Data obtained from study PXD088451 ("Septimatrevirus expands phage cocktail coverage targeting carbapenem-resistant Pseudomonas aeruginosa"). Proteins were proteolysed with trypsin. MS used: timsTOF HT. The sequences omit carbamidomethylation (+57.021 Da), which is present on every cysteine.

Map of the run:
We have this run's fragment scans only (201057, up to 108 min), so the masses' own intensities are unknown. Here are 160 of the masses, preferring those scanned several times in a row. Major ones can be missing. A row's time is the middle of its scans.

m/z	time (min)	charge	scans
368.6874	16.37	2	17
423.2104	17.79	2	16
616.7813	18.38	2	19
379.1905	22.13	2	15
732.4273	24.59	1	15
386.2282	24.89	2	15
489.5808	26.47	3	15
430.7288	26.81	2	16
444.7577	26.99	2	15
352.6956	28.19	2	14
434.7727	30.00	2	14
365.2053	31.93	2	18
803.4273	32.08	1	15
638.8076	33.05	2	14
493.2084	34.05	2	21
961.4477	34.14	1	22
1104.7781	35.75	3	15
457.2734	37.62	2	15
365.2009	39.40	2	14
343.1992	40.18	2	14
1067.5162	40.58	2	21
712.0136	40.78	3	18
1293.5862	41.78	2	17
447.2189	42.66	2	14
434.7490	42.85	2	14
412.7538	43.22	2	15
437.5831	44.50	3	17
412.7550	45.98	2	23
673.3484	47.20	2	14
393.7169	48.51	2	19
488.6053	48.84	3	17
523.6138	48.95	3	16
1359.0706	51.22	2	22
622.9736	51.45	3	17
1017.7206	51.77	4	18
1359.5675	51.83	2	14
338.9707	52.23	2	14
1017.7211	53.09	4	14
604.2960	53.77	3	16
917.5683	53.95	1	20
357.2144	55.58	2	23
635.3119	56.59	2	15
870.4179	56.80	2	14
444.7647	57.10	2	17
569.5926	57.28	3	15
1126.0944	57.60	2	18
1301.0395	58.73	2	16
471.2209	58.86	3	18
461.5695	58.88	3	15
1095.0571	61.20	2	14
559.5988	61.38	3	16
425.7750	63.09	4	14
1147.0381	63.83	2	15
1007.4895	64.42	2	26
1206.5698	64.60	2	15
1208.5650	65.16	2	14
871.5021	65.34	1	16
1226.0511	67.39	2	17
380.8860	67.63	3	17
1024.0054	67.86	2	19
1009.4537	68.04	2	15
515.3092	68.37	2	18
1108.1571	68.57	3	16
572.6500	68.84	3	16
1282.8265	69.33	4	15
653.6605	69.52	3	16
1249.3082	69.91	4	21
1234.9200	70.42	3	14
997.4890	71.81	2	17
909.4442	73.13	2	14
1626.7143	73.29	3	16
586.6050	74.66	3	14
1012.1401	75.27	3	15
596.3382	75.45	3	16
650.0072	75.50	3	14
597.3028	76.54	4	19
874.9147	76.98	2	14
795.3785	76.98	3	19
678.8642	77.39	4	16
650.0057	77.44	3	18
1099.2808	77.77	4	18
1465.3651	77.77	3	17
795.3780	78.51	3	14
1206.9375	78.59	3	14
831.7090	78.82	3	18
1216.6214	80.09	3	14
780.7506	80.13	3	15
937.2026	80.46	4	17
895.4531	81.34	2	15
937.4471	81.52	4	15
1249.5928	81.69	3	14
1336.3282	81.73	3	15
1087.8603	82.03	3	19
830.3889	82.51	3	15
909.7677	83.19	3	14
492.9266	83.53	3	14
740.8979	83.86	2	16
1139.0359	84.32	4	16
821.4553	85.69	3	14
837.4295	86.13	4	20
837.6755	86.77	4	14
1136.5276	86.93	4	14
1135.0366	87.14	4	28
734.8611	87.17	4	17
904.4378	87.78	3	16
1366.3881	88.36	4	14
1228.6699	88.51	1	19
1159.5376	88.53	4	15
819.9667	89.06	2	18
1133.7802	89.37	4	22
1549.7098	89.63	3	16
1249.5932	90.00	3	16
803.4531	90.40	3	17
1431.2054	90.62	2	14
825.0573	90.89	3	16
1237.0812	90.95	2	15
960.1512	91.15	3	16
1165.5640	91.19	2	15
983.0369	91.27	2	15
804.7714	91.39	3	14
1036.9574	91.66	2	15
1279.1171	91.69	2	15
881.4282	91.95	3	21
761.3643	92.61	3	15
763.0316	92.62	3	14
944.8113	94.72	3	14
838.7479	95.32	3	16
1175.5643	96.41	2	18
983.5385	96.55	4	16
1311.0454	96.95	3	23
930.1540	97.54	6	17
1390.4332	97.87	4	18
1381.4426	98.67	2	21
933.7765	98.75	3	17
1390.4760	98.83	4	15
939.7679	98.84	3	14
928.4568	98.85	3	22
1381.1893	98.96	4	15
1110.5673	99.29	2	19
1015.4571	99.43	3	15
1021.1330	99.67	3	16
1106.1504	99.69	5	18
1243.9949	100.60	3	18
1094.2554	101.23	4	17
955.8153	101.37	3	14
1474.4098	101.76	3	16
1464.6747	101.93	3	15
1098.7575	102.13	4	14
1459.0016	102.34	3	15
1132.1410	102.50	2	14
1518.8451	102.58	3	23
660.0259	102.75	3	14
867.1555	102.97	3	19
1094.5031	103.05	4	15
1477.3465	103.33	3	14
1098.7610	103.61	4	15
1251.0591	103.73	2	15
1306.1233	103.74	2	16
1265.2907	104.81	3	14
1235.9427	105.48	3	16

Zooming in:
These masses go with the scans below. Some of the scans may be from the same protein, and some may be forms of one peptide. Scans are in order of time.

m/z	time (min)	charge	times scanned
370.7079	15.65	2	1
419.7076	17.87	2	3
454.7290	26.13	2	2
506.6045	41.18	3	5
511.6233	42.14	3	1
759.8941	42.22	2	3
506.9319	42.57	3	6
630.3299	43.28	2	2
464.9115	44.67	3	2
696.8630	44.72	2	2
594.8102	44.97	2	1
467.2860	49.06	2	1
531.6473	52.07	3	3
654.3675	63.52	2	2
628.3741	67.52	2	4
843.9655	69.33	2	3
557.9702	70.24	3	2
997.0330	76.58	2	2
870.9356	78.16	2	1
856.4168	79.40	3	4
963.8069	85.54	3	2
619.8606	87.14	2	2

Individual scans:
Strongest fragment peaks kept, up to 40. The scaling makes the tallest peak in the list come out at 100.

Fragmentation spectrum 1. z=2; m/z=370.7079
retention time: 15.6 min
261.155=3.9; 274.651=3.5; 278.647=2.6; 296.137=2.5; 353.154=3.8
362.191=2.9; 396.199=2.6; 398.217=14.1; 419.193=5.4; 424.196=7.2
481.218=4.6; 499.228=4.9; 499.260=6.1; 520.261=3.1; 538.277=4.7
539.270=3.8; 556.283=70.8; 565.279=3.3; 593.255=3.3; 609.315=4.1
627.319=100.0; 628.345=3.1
Peak labels: {"y3 +GGK": 261.155, "y4 +H": 398.217, "y5 +T": 499.260, "y6 +G": 556.283, "y6 2+": 278.647, "y7 +A": 627.319, "y6-H2O": 538.277, "y7-H2O": 609.315, "prec-NH3 2+": 362.191, "internal-GTH": 296.137, "internal-GTHG": 353.154}
Suggested sequence: LAGTHGGK
Confidence: very strong

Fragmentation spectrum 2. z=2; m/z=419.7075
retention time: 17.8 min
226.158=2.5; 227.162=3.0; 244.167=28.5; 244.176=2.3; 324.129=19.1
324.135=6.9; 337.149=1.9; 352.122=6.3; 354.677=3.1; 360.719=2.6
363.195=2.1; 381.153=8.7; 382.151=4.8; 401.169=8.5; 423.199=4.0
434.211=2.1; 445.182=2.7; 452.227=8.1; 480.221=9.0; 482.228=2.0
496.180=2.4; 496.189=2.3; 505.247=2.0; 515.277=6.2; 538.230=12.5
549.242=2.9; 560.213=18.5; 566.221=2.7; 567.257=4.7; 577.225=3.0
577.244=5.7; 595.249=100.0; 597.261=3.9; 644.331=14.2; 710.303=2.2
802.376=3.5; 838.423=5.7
Peak labels: {"y2 +PK": 244.167, "y6": 644.331, "b3 +GHE": 324.129, "b4 +G": 381.153, "b5 +V": 480.221, "b6 +D": 595.249, "y2-H2O": 226.158, "b6-H2O": 577.244, "a5": 452.227, "a6": 567.257, "internal-EGVD": 401.169, "internal-HEGV": 423.199}
Suggested sequence: GHEGVDPK
Confidence: very strong

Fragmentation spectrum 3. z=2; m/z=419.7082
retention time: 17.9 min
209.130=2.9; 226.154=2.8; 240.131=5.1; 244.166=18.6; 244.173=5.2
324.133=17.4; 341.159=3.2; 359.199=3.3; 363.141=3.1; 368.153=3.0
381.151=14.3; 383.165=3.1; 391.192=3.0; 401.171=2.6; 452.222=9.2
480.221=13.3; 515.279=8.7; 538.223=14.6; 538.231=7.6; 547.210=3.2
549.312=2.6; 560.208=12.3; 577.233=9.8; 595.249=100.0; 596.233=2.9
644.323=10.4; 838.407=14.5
Same precursor as scan 2 and at about the same time. The peaks in common include scan 2's b3, b4, b5, b6, y2 and y6.
Peak labels: {"y2 +PK": 244.166, "y3 +D": 359.199, "y5 +GV": 515.279, "y6 +E": 644.323, "y7 2+ +H": 391.192, "b3 +GHE": 324.133, "b4 +G": 381.151, "b5 +V": 480.221, "b6 +D": 595.249, "y2-H2O": 226.154, "b4-H2O": 363.141, "b6-H2O": 577.233, "a5": 452.222, "prec": 838.407}
Suggested sequence: GHEGVDPK
Confidence: very strong

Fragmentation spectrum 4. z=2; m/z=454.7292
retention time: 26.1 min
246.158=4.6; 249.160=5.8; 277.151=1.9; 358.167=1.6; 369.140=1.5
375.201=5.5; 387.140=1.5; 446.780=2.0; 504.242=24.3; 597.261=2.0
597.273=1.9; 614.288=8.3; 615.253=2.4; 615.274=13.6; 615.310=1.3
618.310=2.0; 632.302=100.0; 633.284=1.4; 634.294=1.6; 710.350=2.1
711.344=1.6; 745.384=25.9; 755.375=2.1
Peak labels: {"y2 +AR": 246.158, "y3 +E": 375.201, "y4 +E": 504.242, "y5 +Q": 632.302, "y6 +L": 745.384, "b2 +YL": 277.151, "y3-NH3": 358.167, "y5-H2O": 614.288, "y5-NH3": 615.274, "a2": 249.160}
Suggested sequence: YLQEEAR
Confidence: very strong

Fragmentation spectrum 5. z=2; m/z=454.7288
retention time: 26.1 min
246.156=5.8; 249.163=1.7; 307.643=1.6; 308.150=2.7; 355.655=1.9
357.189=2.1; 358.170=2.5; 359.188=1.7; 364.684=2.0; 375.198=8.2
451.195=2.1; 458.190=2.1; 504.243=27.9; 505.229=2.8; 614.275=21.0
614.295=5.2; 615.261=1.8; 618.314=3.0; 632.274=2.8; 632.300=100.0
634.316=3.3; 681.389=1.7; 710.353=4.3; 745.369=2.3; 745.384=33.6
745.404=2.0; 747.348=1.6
Same precursor as scan 4 and at about the same time. Recurring here: scan 4's y2, y3, y4, y5 and y6.
Peak labels: {"y2 +AR": 246.156, "y3 +E": 375.198, "y4 +E": 504.243, "y5 +Q": 632.300, "y6 +L": 745.384, "y3-H2O": 357.189, "y3-NH3": 358.170, "y5-H2O": 614.295, "y6-NH3 2+": 364.684, "a2": 249.163, "internal-QEEA": 458.190}
Suggested sequence: YLQEEAR
Confidence: very strong

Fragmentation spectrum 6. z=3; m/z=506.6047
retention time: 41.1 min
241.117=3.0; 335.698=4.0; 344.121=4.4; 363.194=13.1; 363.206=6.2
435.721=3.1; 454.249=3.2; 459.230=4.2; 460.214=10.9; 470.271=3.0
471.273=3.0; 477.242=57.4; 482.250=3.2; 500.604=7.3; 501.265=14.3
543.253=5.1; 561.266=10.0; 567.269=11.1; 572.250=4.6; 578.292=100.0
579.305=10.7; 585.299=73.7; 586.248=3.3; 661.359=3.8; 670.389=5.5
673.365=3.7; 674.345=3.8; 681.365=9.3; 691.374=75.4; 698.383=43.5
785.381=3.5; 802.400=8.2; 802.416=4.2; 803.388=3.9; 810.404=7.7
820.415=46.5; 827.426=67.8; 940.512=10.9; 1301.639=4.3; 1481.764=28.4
Peak labels: {"y4": 477.242, "y5 +T": 578.292, "y6 +L": 691.374, "y7 +E": 820.415, "b4": 470.271, "b5 +D": 585.299, "b6 +I": 698.383, "b7 +E": 827.426, "b8 +L": 940.512, "y4-H2O": 459.230, "y4-NH3": 460.214, "y5-NH3": 561.266, "y6-H2O": 673.365, "y6-NH3": 674.345, "y7-H2O": 802.400, "y7-NH3": 803.388, "b7-NH3": 810.404, "a6": 670.389, "prec-H2O 3+": 500.604, "internal-NND": 344.121}
Suggested sequence: KLNNDIELTNSTR
Confidence: very strong

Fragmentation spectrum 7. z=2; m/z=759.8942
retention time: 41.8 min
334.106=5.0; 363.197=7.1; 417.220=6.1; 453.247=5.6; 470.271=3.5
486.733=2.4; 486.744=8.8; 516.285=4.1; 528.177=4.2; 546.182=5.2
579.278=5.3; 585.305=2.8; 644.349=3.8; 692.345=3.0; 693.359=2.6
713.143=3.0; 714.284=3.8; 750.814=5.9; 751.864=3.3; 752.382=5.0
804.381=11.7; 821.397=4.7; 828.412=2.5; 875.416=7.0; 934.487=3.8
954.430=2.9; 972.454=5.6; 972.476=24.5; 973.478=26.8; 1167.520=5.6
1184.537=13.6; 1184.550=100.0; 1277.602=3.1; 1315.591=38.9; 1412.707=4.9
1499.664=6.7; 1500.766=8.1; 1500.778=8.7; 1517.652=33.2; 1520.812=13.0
Relative to scan 6, the neutral mass is about 0.98 Da heavier. The peaks in common include that scan's b4 and b5. Moved by the same mass: that scan's y5 to 579.278, y6 to 692.345, y7 to 821.397.
Peak labels: {"y3 +STR": 363.197, "y5 +TN(deam)": 579.278, "y6 +L": 692.345, "y7 +E": 821.397, "y8 +I": 934.487, "y11 +NND": 1277.602, "b4": 470.271, "b5 +D": 585.305, "y7-NH3": 804.381, "b4-NH3": 453.247}
Suggested sequence: KLNNDIELTN(deam)STR
Confidence: strong

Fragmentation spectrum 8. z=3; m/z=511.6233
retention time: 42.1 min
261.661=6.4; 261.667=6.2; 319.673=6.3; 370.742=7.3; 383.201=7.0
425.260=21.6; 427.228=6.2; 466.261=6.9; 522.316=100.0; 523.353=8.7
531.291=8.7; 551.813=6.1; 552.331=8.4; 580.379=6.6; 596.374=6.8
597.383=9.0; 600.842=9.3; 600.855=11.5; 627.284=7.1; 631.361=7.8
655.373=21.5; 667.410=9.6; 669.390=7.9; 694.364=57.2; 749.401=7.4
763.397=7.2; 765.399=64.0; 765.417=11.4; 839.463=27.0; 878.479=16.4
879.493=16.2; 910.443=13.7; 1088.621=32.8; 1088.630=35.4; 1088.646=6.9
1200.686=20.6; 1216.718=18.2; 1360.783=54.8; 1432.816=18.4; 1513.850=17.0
Peak labels: {"y3 +HIR": 425.260, "y4 +P": 522.316, "y4 2+": 261.661, "y6 +GD": 694.364, "y7 +A": 765.399, "y7 2+": 383.201, "y8 +L": 878.479, "y10 +PL": 1088.621, "y11 +K": 1216.718, "y13 +SG": 1360.783, "b7": 655.373, "b5-H2O": 427.228, "b7-NH3 2+": 319.673, "b10-NH3": 879.493}
Suggested sequence: TASGKPLLAGDPHIR
Confidence: very strong

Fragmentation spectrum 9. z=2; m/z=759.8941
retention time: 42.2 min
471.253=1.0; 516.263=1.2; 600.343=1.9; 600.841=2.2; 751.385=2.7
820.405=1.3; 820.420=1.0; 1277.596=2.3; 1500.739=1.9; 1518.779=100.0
Peak labels: {"y7": 820.420, "y11": 1277.596, "b4": 471.253, "y9-NH3 2+": 516.263, "prec-NH3 2+": 751.385, "prec": 1518.779}
Suggested sequence: KLNN(deam)DIELTNSTR
Confidence: weak
Runners-up: KLN(deam)NDIELTNSTR [very weak]
The site of the modification is ambiguous.

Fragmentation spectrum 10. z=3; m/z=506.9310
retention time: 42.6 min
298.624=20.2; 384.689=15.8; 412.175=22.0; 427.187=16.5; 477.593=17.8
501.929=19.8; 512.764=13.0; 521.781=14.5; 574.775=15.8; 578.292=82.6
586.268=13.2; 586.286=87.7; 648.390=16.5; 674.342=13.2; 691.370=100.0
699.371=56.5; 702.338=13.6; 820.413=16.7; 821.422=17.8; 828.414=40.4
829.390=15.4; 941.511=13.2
Peak labels: {"y5": 578.292, "y6 +L": 691.370, "y7 +E": 820.413, "b5": 586.286, "b6 +I": 699.371, "b7 +E": 828.414, "b8 +L": 941.511, "b9 2+ +T": 521.781, "y6-NH3": 674.342, "b9-H2O 2+": 512.764}
Suggested sequence: KLN(deam)NDIELTNSTR
Confidence: weak
Runners-up: KLNN(deam)DIELTNSTR [weak]
The site of the modification is ambiguous.

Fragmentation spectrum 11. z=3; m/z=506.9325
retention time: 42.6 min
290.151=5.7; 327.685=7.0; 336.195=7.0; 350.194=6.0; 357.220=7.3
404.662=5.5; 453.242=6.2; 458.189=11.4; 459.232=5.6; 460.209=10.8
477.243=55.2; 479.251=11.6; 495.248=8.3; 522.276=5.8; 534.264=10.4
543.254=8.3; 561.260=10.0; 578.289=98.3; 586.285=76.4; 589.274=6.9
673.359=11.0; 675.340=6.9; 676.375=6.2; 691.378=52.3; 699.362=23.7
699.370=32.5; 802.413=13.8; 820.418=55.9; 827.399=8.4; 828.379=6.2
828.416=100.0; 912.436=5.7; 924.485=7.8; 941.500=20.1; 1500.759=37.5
Relative to scan 6, the neutral mass is about 0.98 Da heavier. The peaks in common include scan 6's y4, y5, y6 and y7. Shifted by that mass: that scan's b5 to 586.285, b6 to 699.370, b7 to 828.416, b8 to 941.500.
Peak labels: {"y4": 477.243, "y5 +T": 578.289, "y6 +L": 691.378, "y7 +E": 820.418, "b3 +KLN(deam)": 357.220, "b5 +ND": 586.285, "b6 +I": 699.370, "b6 2+": 350.194, "b7 +E": 828.416, "b8 +L": 941.500, "y4-H2O": 459.232, "y5-NH3": 561.260, "y6-H2O": 673.359, "y7-H2O": 802.413, "b4-H2O": 453.242, "b8-NH3": 924.485, "internal-LN(deam)ND": 458.189}
Suggested sequence: KLN(deam)NDIELTNSTR
Confidence: weak
Runners-up: KLNN(deam)DIELTNSTR [very weak]
The site of the modification is ambiguous.

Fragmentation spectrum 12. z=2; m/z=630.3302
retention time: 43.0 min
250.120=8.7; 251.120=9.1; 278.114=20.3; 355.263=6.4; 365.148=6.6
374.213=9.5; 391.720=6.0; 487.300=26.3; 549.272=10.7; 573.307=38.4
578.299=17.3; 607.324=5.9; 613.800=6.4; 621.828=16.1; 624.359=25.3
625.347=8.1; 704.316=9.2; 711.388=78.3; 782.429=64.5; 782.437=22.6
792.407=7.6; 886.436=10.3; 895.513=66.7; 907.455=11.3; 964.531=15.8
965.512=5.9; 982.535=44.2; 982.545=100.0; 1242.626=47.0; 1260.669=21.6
Peak labels: {"y3 +AQR": 374.213, "y4 +L": 487.300, "y5 +H": 624.359, "y6 +S": 711.388, "y7 +A": 782.429, "y7 2+": 391.720, "y8 +L": 895.513, "y9 +S": 982.545, "y10 2+ +Y": 573.307, "b2 +NY": 278.114, "b3 +S": 365.148, "b5 +LA": 549.272, "b8 +SHL": 886.436, "y5-NH3": 607.324, "y9-H2O": 964.531, "y9-NH3": 965.512, "a2": 250.120}
Suggested sequence: NYSLASHLAQR
Confidence: very strong

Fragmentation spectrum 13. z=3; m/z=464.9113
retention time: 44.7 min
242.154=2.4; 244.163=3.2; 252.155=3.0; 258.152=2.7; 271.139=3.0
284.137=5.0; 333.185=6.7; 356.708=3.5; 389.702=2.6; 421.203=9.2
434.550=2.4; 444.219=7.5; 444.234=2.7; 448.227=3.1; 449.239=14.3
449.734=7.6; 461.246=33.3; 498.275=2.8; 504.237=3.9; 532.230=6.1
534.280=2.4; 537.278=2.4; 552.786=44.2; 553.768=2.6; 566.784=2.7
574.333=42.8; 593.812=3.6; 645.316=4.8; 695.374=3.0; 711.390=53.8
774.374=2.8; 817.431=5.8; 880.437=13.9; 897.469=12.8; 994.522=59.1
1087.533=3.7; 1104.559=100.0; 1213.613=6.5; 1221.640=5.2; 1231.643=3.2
Peak labels: {"y3 +SAR": 333.185, "y4 +Q": 461.246, "y5 +I": 574.333, "y6 +H": 711.390, "y7 +W": 897.469, "y7 2+": 449.239, "y8 +P": 994.522, "y10 +VQ": 1221.640, "b3 +GNV": 271.139, "y4-NH3": 444.219, "y7-NH3": 880.437, "y9-H2O": 1104.559, "y9-H2O 2+": 552.786, "internal-PW": 284.137, "internal-PWHI": 534.280}
Suggested sequence: GNVQPWHIQSAR
Confidence: very strong

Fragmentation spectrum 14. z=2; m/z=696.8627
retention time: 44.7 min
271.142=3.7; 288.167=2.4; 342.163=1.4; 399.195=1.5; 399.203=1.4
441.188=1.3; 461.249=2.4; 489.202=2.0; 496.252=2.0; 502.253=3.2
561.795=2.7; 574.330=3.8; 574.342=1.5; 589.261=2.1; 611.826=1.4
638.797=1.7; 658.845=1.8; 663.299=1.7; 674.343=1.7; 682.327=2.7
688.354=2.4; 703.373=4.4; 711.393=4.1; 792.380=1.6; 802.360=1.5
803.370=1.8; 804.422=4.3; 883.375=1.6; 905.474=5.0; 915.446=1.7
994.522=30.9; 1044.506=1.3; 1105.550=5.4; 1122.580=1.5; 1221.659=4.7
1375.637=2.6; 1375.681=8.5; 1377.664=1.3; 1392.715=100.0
The same neutral mass as scan 13, in a different charge state and at about the same time. Recurring here: scan 13's b3, y4, y5, y6, y8 and y10.
Peak labels: {"y4": 461.249, "y5 +I": 574.330, "y6 +H": 711.393, "y8 +PW": 994.522, "y9 +Q": 1122.580, "y9 2+": 561.795, "y10 +V": 1221.659, "b3 +GNV": 271.142, "b4 +Q": 399.195, "b5 +P": 496.252, "b6 +W": 682.327, "y9-NH3": 1105.550, "b7-NH3": 802.360, "b8-NH3": 915.446, "prec-NH3 2+": 688.354, "prec": 1392.715}
Suggested sequence: GNVQPWHIQSAR
Confidence: very strong

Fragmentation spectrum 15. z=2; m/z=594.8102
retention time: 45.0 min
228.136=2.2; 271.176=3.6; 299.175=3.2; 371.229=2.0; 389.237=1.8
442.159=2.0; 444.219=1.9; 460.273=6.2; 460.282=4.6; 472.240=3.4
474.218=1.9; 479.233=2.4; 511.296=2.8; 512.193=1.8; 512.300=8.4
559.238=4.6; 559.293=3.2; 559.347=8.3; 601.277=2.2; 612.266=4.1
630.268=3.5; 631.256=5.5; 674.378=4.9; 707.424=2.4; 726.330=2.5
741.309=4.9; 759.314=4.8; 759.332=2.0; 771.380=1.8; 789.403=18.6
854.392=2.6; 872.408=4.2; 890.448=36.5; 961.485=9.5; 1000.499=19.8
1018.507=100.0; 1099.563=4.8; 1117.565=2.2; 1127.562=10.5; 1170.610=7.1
Peak labels: {"y3 +ELK": 389.237, "y4 +A": 460.273, "y5 +V": 559.347, "y6 +D": 674.378, "y7 +D": 789.403, "y8 +T": 890.448, "y9 +A": 961.485, "y10 +G": 1018.507, "y11 +V": 1117.565, "y11 2+": 559.293, "b3 +AVG": 228.136, "b4 +A": 299.175, "b7 +TDD": 630.268, "y3-H2O": 371.229, "y7-H2O": 771.380, "y9-H2O 2+": 472.240, "y10-H2O": 1000.499, "y11-H2O": 1099.563, "b7-H2O": 612.266, "a4": 271.176}
Suggested sequence: AVGATDDVAELK
Confidence: very strong

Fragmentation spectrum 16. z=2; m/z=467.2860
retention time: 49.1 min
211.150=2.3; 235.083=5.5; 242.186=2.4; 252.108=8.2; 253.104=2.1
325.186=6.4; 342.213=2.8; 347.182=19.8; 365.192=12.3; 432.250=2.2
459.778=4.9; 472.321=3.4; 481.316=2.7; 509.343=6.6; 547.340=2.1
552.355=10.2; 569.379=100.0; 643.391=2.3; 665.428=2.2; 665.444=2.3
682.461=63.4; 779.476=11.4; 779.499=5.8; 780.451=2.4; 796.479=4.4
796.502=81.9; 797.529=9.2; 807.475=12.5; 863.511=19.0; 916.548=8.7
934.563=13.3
Peak labels: {"y4": 472.321, "y5 +P": 569.379, "y6 +L": 682.461, "y7 +N": 796.502, "b2 +HN": 252.108, "b3 +L": 365.192, "y3-NH3": 342.213, "y5-NH3": 552.355, "y6-NH3": 665.428, "y7-NH3": 779.476, "b2-NH3": 235.083, "b3-H2O": 347.182, "internal-NLP": 325.186}
Suggested sequence: HNLPLALR
Confidence: very strong

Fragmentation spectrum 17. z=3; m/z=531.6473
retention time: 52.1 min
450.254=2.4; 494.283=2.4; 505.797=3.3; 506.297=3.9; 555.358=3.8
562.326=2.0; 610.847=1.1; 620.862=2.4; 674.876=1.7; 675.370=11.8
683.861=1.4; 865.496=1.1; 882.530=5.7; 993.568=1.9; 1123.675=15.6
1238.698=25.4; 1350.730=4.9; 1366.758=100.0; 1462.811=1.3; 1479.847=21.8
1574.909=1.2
Peak labels: {"y5": 555.358, "y8 +GNR": 882.530, "y9 2+ +Q": 505.797, "y10 +L": 1123.675, "y11 +D": 1238.698, "y12 +Q": 1366.758, "y13 +I": 1479.847, "y8-NH3": 865.496, "y9-NH3": 993.568, "y11-H2O 2+": 610.847, "y12-H2O 2+": 674.876, "y12-NH3 2+": 675.370, "y13-NH3": 1462.811, "y9 2+ 13C": 506.297}
Suggested sequence: IIQDLQGNRPIIGR
Confidence: very strong

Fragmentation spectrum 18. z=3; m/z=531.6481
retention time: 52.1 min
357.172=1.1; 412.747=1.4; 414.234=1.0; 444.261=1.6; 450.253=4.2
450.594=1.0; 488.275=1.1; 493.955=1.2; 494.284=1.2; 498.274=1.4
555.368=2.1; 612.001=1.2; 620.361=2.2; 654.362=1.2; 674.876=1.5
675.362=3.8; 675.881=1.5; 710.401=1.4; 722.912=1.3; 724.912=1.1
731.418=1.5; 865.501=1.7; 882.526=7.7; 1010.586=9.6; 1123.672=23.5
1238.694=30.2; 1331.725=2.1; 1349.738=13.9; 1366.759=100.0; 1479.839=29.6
Same precursor as scan 17 and at about the same time. The peaks in common include scan 17's y5, y8, y10, y11, y12 and y13.
Peak labels: {"y5": 555.368, "y8 +GNR": 882.526, "y9 +Q": 1010.586, "y10 +L": 1123.672, "y11 +D": 1238.694, "y12 +Q": 1366.759, "y13 +I": 1479.839, "y13 3+": 493.955, "y8-NH3": 865.501, "y12-NH3": 1349.738, "y12-H2O 2+": 674.876, "y12-NH3 2+": 675.362, "y13-H2O 2+": 731.418}
Suggested sequence: IIQDLQGNRPIIGR
Confidence: very strong

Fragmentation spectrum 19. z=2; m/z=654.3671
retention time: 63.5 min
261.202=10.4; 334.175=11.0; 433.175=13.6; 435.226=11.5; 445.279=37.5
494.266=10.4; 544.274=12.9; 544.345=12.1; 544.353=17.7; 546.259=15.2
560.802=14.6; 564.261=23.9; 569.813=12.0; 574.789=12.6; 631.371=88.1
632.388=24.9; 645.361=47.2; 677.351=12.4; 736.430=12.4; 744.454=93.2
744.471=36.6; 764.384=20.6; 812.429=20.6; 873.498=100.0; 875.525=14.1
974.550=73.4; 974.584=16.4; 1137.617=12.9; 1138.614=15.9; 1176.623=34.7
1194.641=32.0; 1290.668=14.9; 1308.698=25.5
Peak labels: {"y4": 445.279, "y5 +V": 544.345, "y6 +S": 631.371, "y7 +L": 744.454, "y8 +E": 873.498, "y9 +T": 974.550, "y10 +Y": 1137.617, "y11 +G": 1194.641, "b3 +IGY": 334.175, "b4 +T": 435.226, "b5 +E": 564.261, "b6 +L": 677.351, "b7 +S": 764.384, "y10-NH3 2+": 560.802, "y11-H2O": 1176.623, "b5-H2O": 546.259, "prec-H2O 2+": 645.361, "y10 13C": 1138.614}
Suggested sequence: IGYTELSVGQLK
Confidence: very strong

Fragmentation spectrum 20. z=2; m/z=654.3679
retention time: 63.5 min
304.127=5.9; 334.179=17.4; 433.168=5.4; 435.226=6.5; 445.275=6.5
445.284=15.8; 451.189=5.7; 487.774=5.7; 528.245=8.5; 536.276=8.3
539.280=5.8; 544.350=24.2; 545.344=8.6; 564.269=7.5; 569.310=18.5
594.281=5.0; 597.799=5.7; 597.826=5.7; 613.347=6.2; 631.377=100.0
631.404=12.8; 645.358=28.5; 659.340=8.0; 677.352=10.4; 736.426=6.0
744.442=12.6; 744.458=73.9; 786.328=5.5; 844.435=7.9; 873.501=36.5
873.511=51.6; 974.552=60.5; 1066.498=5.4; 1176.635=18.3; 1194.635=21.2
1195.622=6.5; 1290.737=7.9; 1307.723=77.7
The same precursor as scan 19 and at about the same time. The peaks in common include that scan's b6, y4, y5, y6, y7, y8, y9 and y11.
Peak labels: {"y4": 445.275, "y5 +V": 544.350, "y6 +S": 631.377, "y7 +L": 744.458, "y8 +E": 873.501, "y9 +T": 974.552, "y9 2+": 487.774, "y10 2+ +Y": 569.310, "y11 +G": 1194.635, "y11 2+": 597.826, "b3 +IGY": 334.179, "b4 +T": 435.226, "b5 +E": 564.269, "b6 +L": 677.352, "y11-H2O": 1176.635, "b6-H2O": 659.340, "prec-H2O 2+": 645.358, "prec": 1307.723}
Suggested sequence: IGYTELSVGQLK
Confidence: very strong

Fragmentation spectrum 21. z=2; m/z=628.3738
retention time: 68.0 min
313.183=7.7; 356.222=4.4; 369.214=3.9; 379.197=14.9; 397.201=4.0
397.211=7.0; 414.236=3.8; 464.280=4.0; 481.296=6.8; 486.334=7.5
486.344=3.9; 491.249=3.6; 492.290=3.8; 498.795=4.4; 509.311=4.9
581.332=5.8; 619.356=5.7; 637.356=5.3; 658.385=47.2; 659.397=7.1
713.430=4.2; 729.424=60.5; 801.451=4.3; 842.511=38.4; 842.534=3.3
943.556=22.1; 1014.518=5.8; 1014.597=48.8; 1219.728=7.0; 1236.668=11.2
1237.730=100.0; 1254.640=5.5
Peak labels: {"y4": 486.344, "y6 +GD": 658.385, "y7 +A": 729.424, "y8 +L": 842.511, "y9 +T": 943.556, "y10 +A": 1014.597, "b3 +QIA": 313.183, "b4 +T": 414.236, "y10-H2O 2+": 498.795, "b4-NH3": 397.211, "b5-H2O": 509.311, "b6-NH3": 581.332, "b7-H2O": 637.356, "prec-H2O 2+": 619.356}
Suggested sequence: QIATLAGDVVLR
Confidence: very strong

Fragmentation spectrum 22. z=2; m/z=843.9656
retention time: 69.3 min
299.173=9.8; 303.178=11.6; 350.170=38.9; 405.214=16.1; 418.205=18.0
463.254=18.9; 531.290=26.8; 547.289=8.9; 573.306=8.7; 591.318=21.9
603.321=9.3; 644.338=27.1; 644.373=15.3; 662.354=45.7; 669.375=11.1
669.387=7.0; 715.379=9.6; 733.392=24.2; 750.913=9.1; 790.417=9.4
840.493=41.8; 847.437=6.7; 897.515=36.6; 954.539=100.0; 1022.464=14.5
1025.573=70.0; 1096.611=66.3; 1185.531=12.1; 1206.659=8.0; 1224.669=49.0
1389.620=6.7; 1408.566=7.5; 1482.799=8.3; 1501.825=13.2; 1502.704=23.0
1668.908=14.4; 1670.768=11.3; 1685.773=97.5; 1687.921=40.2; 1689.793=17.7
Peak labels: {"y2 +QR": 303.178, "y3 +D": 418.205, "y4 +L": 531.290, "y5 +L": 644.373, "y7 +PV": 840.493, "y8 +G": 897.515, "y9 +G": 954.539, "y10 +A": 1025.573, "y11 +A": 1096.611, "y12 +Q": 1224.669, "y13 2+ +L": 669.375, "y14 2+ +Y": 750.913, "b3 +SVY": 350.170, "b4 +L": 463.254, "b5 +Q": 591.318, "b6 +A": 662.354, "b7 +A": 733.392, "b8 +G": 790.417, "b9 +G": 847.437, "y12-H2O": 1206.659, "y14-H2O": 1482.799, "b5-H2O": 573.306, "b6-H2O": 644.338, "b7-H2O": 715.379, "internal-YLQ": 405.214}
Suggested sequence: SVYLQAAGGPVLLDQR
Confidence: very strong

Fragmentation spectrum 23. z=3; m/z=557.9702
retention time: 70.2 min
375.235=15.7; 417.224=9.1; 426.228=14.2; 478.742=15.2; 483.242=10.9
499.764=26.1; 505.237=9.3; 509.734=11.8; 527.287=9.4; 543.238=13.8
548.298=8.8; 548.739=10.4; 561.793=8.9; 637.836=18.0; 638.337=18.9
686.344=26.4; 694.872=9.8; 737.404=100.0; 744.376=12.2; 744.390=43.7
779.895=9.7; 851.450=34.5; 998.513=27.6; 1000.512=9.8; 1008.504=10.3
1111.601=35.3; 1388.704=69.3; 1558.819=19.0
Peak labels: {"y3 +SLR": 375.235, "y6 +PQH": 737.404, "y7 +N": 851.450, "y7 2+": 426.228, "y8 +F": 998.513, "y8 2+": 499.764, "y9 +L": 1111.601, "y10 2+ +Y": 637.836, "y11 +N": 1388.704, "y12 2+ +V": 744.390, "y13 +A": 1558.819, "y7-H2O 2+": 417.224, "y11-NH3 2+": 686.344, "y10 2+ 13C": 638.337}
Suggested sequence: LAVNYLFNPQHSLR
Confidence: very strong

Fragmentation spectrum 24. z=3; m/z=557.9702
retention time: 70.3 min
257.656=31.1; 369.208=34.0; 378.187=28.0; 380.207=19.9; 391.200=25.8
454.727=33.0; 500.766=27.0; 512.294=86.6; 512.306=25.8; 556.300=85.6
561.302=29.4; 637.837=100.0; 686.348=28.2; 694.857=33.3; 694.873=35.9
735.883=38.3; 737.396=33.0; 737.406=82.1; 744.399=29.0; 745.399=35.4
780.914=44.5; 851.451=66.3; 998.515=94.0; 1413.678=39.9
Same precursor as scan 23 and at about the same time. Shared peaks include scan 23's y6, y7, y8, y10 2+ and y12 2+.
Peak labels: {"y4": 512.294, "y6 +PQ": 737.406, "y6 2+": 369.208, "y7 +N": 851.451, "y8 +F": 998.515, "y9 2+ +L": 556.300, "y10 2+ +Y": 637.837, "y11 2+ +N": 694.857, "y12 2+ +V": 744.399, "b5": 561.302, "y11-NH3 2+": 686.348, "y12-NH3 2+": 735.883, "internal-NYL": 391.200}
Suggested sequence: LAVNYLFNPQHSLR
Confidence: very strong

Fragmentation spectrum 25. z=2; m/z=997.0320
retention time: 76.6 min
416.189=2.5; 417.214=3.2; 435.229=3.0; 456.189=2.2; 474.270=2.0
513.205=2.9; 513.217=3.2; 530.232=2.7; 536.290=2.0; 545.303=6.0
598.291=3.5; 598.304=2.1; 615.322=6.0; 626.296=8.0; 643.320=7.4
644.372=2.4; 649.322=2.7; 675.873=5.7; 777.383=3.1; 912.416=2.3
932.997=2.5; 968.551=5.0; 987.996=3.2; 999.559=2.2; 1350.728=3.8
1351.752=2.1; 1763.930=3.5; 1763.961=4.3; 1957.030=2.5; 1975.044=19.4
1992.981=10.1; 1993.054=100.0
Peak labels: {"y9": 968.551, "y13": 1350.728, "y13 2+": 675.873, "y17": 1763.930, "y18 2+ +T": 932.997, "b3 +QTW": 416.189, "b5 +GG": 530.232, "b6 +L": 643.320, "b9 +PGD": 912.416, "b4-NH3": 456.189, "b5-NH3": 513.205, "b6-NH3": 626.296, "a6": 615.322}
Suggested sequence: QTWGGLPGDLGPQQVAQLK
Confidence: strong

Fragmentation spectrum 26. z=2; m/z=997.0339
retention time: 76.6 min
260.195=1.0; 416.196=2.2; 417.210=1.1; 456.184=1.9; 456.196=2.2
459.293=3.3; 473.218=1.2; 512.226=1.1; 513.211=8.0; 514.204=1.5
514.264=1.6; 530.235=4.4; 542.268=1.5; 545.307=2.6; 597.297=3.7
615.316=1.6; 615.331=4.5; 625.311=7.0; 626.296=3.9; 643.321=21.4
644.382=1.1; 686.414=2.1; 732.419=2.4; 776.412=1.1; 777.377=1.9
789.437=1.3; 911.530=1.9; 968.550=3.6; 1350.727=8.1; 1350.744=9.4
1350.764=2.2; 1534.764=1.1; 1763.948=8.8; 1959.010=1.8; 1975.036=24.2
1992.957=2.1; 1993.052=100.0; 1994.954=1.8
Same precursor as scan 25 and at about the same time. Recurring here: scan 25's b3, b5, b6, y9, y13 and y17.
Peak labels: {"y2 +LK": 260.195, "y4 +AQ": 459.293, "y6 +QV": 686.414, "y8 +PQ": 911.530, "y9 +G": 968.550, "y13": 1350.744, "y14 2+ +L": 732.419, "y16 2+ +GG": 789.437, "y17 +W": 1763.948, "b3 +QTW": 416.196, "b4 +G": 473.218, "b5 +G": 530.235, "b6 +L": 643.321, "b15": 1534.764, "b4-NH3": 456.184, "b5-H2O": 512.226, "b5-NH3": 513.211, "b6-H2O": 625.311, "b6-NH3": 626.296, "prec": 1993.052}
Suggested sequence: QTWGGLPGDLGPQQVAQLK
Confidence: very strong

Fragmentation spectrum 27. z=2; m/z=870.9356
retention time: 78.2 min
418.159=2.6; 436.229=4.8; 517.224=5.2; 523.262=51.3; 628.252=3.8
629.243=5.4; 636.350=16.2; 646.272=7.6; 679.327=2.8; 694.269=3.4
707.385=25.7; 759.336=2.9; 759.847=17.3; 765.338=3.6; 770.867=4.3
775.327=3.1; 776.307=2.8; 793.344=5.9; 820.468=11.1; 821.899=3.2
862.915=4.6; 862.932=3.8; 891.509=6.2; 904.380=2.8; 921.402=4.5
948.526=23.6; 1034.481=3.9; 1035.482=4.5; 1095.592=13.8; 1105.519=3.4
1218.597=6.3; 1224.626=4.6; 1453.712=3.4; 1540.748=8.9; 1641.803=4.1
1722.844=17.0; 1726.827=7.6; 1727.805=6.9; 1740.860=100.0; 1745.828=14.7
Peak labels: {"y3 +FNR": 436.229, "y4 +S": 523.262, "y5 +I": 636.350, "y6 +A": 707.385, "y7 +L": 820.468, "y8 +A": 891.509, "y9 +G": 948.526, "y10 +F": 1095.592, "y11 +E": 1224.626, "y13 +ND": 1453.712, "y14 +S": 1540.748, "y14 2+": 770.867, "y15 +T": 1641.803, "b5": 517.224, "b6 +E": 646.272, "b7 +F": 793.344, "b9 +GA": 921.402, "b10 +L": 1034.481, "b11 +A": 1105.519, "b12 +I": 1218.597, "b6-H2O": 628.252, "b6-NH3": 629.243, "b7-H2O": 775.327, "b7-NH3": 776.307, "b9-NH3": 904.380, "a7": 765.338, "prec": 1740.860, "internal-TSND": 418.159, "b10 13C": 1035.482}
Suggested sequence: VTSNDEFGALAISFNR
Confidence: very strong

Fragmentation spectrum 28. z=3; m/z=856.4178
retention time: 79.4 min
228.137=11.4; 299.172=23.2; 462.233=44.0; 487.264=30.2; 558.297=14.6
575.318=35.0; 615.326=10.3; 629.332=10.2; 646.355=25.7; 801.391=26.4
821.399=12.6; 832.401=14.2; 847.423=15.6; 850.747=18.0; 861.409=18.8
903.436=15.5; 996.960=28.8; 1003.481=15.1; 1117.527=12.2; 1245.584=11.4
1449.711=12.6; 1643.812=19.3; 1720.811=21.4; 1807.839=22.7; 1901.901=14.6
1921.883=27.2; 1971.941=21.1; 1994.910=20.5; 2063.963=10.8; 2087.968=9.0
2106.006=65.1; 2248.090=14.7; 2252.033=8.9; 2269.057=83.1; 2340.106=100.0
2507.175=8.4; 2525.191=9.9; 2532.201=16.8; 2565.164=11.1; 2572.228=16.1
Peak labels: no assignments
Suggested sequence: unassigned

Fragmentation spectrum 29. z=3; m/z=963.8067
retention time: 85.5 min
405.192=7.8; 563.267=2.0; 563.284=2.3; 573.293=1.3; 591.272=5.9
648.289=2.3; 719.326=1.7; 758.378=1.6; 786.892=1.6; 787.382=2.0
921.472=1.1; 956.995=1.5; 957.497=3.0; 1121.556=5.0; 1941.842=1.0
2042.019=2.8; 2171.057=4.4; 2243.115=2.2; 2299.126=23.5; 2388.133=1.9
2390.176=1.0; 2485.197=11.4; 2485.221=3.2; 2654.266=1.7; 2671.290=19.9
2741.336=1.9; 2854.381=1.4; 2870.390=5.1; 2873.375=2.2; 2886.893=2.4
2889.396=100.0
Peak labels: {"y5": 573.293, "y13 2+": 758.378, "y14 2+ +G": 786.892, "y17 2+ +GLV": 921.472, "y18 2+ +A": 956.995, "y19 +E": 2042.019, "y20 +E": 2171.057, "y21 2+ +A": 1121.556, "y22 +G": 2299.126, "y24 +WW": 2671.290, "b3 +FAW": 405.192, "b4 +W": 591.272, "b5 +G": 648.289, "b6 +A": 719.326, "b22": 2388.133, "b23 +P": 2485.197, "y24-NH3": 2654.266, "prec": 2889.396, "y18 2+ 13C": 957.497}
Suggested sequence: FAWWGAEEAGLVGSTHYVQNLAPEEK
Confidence: very strong

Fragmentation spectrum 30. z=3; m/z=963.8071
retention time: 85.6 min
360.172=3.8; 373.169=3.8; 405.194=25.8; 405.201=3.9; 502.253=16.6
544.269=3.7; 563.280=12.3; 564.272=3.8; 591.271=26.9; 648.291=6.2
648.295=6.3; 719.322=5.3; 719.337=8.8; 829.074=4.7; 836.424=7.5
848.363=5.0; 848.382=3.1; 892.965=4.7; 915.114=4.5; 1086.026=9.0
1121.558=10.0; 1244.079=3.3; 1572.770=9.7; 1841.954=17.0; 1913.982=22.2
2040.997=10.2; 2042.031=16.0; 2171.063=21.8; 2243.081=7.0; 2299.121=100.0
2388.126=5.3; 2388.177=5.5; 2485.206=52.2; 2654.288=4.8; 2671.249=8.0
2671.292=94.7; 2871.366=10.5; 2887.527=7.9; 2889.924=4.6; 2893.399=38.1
The same precursor as scan 29 and at about the same time. Shared peaks include scan 29's b6, b22, b23, y19, y20, y21 2+, y22 and y24.
Peak labels: {"y3 +EEK": 405.201, "y4 +P": 502.253, "y14": 1572.770, "y15 2+ +V": 836.424, "y16 2+ +L": 892.965, "y17 +G": 1841.954, "y19 +EA": 2042.031, "y20 +E": 2171.063, "y20 2+": 1086.026, "y21 2+ +A": 1121.558, "y22 +G": 2299.121, "y23 3+ +W": 829.074, "y24 +W": 2671.292, "b3 +FAW": 405.194, "b4 +W": 591.271, "b5 +G": 648.295, "b6 +A": 719.337, "b22": 2388.126, "b23 +P": 2485.206, "y24-NH3": 2654.288, "a4": 563.280, "internal-WW": 373.169}
Suggested sequence: FAWWGAEEAGLVGSTHYVQNLAPEEK
Confidence: strong

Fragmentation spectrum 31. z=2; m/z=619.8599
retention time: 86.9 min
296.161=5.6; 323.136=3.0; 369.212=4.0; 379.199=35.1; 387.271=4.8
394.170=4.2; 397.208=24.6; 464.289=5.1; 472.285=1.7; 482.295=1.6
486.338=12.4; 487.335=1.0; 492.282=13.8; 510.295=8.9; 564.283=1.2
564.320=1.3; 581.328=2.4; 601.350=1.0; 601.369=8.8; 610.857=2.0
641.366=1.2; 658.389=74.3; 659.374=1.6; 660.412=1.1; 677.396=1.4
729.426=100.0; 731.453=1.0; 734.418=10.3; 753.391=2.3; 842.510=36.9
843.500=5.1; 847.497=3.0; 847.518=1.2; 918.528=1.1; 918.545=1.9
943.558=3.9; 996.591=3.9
Relative to scan 21, this peptide measures about 17.03 Da lighter. The peaks in common include that scan's y4, y6, y7, y8 and y9. Moved by the same mass: scan 21's b3 to 296.161, b4 to 397.208.
Peak labels: {"y3 +VLR": 387.271, "y4 +V": 486.338, "y5 +D": 601.369, "y6 +G": 658.389, "y7 +A": 729.426, "y8 +L": 842.510, "y9 +T": 943.558, "y9 2+": 472.285, "b3 +(pyro)-QIA": 296.161, "b4 +T": 397.208, "b5 +L": 510.295, "b6 +A": 581.328, "b8 +GD": 753.391, "y6-NH3": 641.366, "y10-H2O": 996.591, "b4-H2O": 379.199, "b5-H2O": 492.282, "a4": 369.212, "a5": 482.295, "prec-H2O 2+": 610.857}
Suggested sequence: (pyro)-QIATLAGDVVLR
Confidence: very strong

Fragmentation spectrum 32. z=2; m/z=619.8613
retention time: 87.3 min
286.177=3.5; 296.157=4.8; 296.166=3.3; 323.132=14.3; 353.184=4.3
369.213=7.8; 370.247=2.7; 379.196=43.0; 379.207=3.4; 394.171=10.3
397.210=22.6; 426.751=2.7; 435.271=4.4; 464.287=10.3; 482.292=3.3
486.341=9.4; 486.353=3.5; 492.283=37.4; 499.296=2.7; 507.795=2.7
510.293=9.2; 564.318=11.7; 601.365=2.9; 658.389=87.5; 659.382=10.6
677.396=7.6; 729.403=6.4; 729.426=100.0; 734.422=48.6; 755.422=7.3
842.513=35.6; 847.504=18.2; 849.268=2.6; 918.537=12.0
Same precursor as scan 31 and at about the same time. The peaks in common include that scan's b3, b4, b5, y4, y5, y6, y7 and y8.
Peak labels: {"y4": 486.341, "y5 +D": 601.365, "y6 +G": 658.389, "y7 +A": 729.426, "y8 +L": 842.513, "y10 2+ +AT": 507.795, "b3 +(pyro)-QIA": 296.157, "b4 +T": 397.210, "b5 +L": 510.293, "y3-NH3": 370.247, "y10-NH3 2+": 499.296, "b4-H2O": 379.196, "b5-H2O": 492.283, "a4": 369.213, "internal-IAT": 286.177}
Suggested sequence: (pyro)-QIATLAGDVVLR
Confidence: very strong

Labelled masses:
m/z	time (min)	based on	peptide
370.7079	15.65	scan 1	LAGTHGGK
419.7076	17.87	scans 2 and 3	GHEGVDPK
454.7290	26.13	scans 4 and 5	YLQEEAR
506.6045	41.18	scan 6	KLNNDIELTNSTR
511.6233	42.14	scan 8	TASGKPLLAGDPHIR
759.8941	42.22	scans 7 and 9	KLNNDIELTN(deam)STR
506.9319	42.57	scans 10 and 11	KLN(deam)NDIELTNSTR (site uncertain)
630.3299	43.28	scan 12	NYSLASHLAQR
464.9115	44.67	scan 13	GNVQPWHIQSAR
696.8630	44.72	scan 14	GNVQPWHIQSAR
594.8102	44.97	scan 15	AVGATDDVAELK
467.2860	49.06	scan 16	HNLPLALR
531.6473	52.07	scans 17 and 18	IIQDLQGNRPIIGR
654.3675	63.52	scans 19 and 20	IGYTELSVGQLK
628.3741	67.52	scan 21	QIATLAGDVVLR
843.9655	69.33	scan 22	SVYLQAAGGPVLLDQR
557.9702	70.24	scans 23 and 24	LAVNYLFNPQHSLR
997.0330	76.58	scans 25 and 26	QTWGGLPGDLGPQQVAQLK
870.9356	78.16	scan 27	VTSNDEFGALAISFNR
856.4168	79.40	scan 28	unlabelled
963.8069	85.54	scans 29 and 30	FAWWGAEEAGLVGSTHYVQNLAPEEK
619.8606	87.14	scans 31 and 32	(pyro)-QIATLAGDVVLR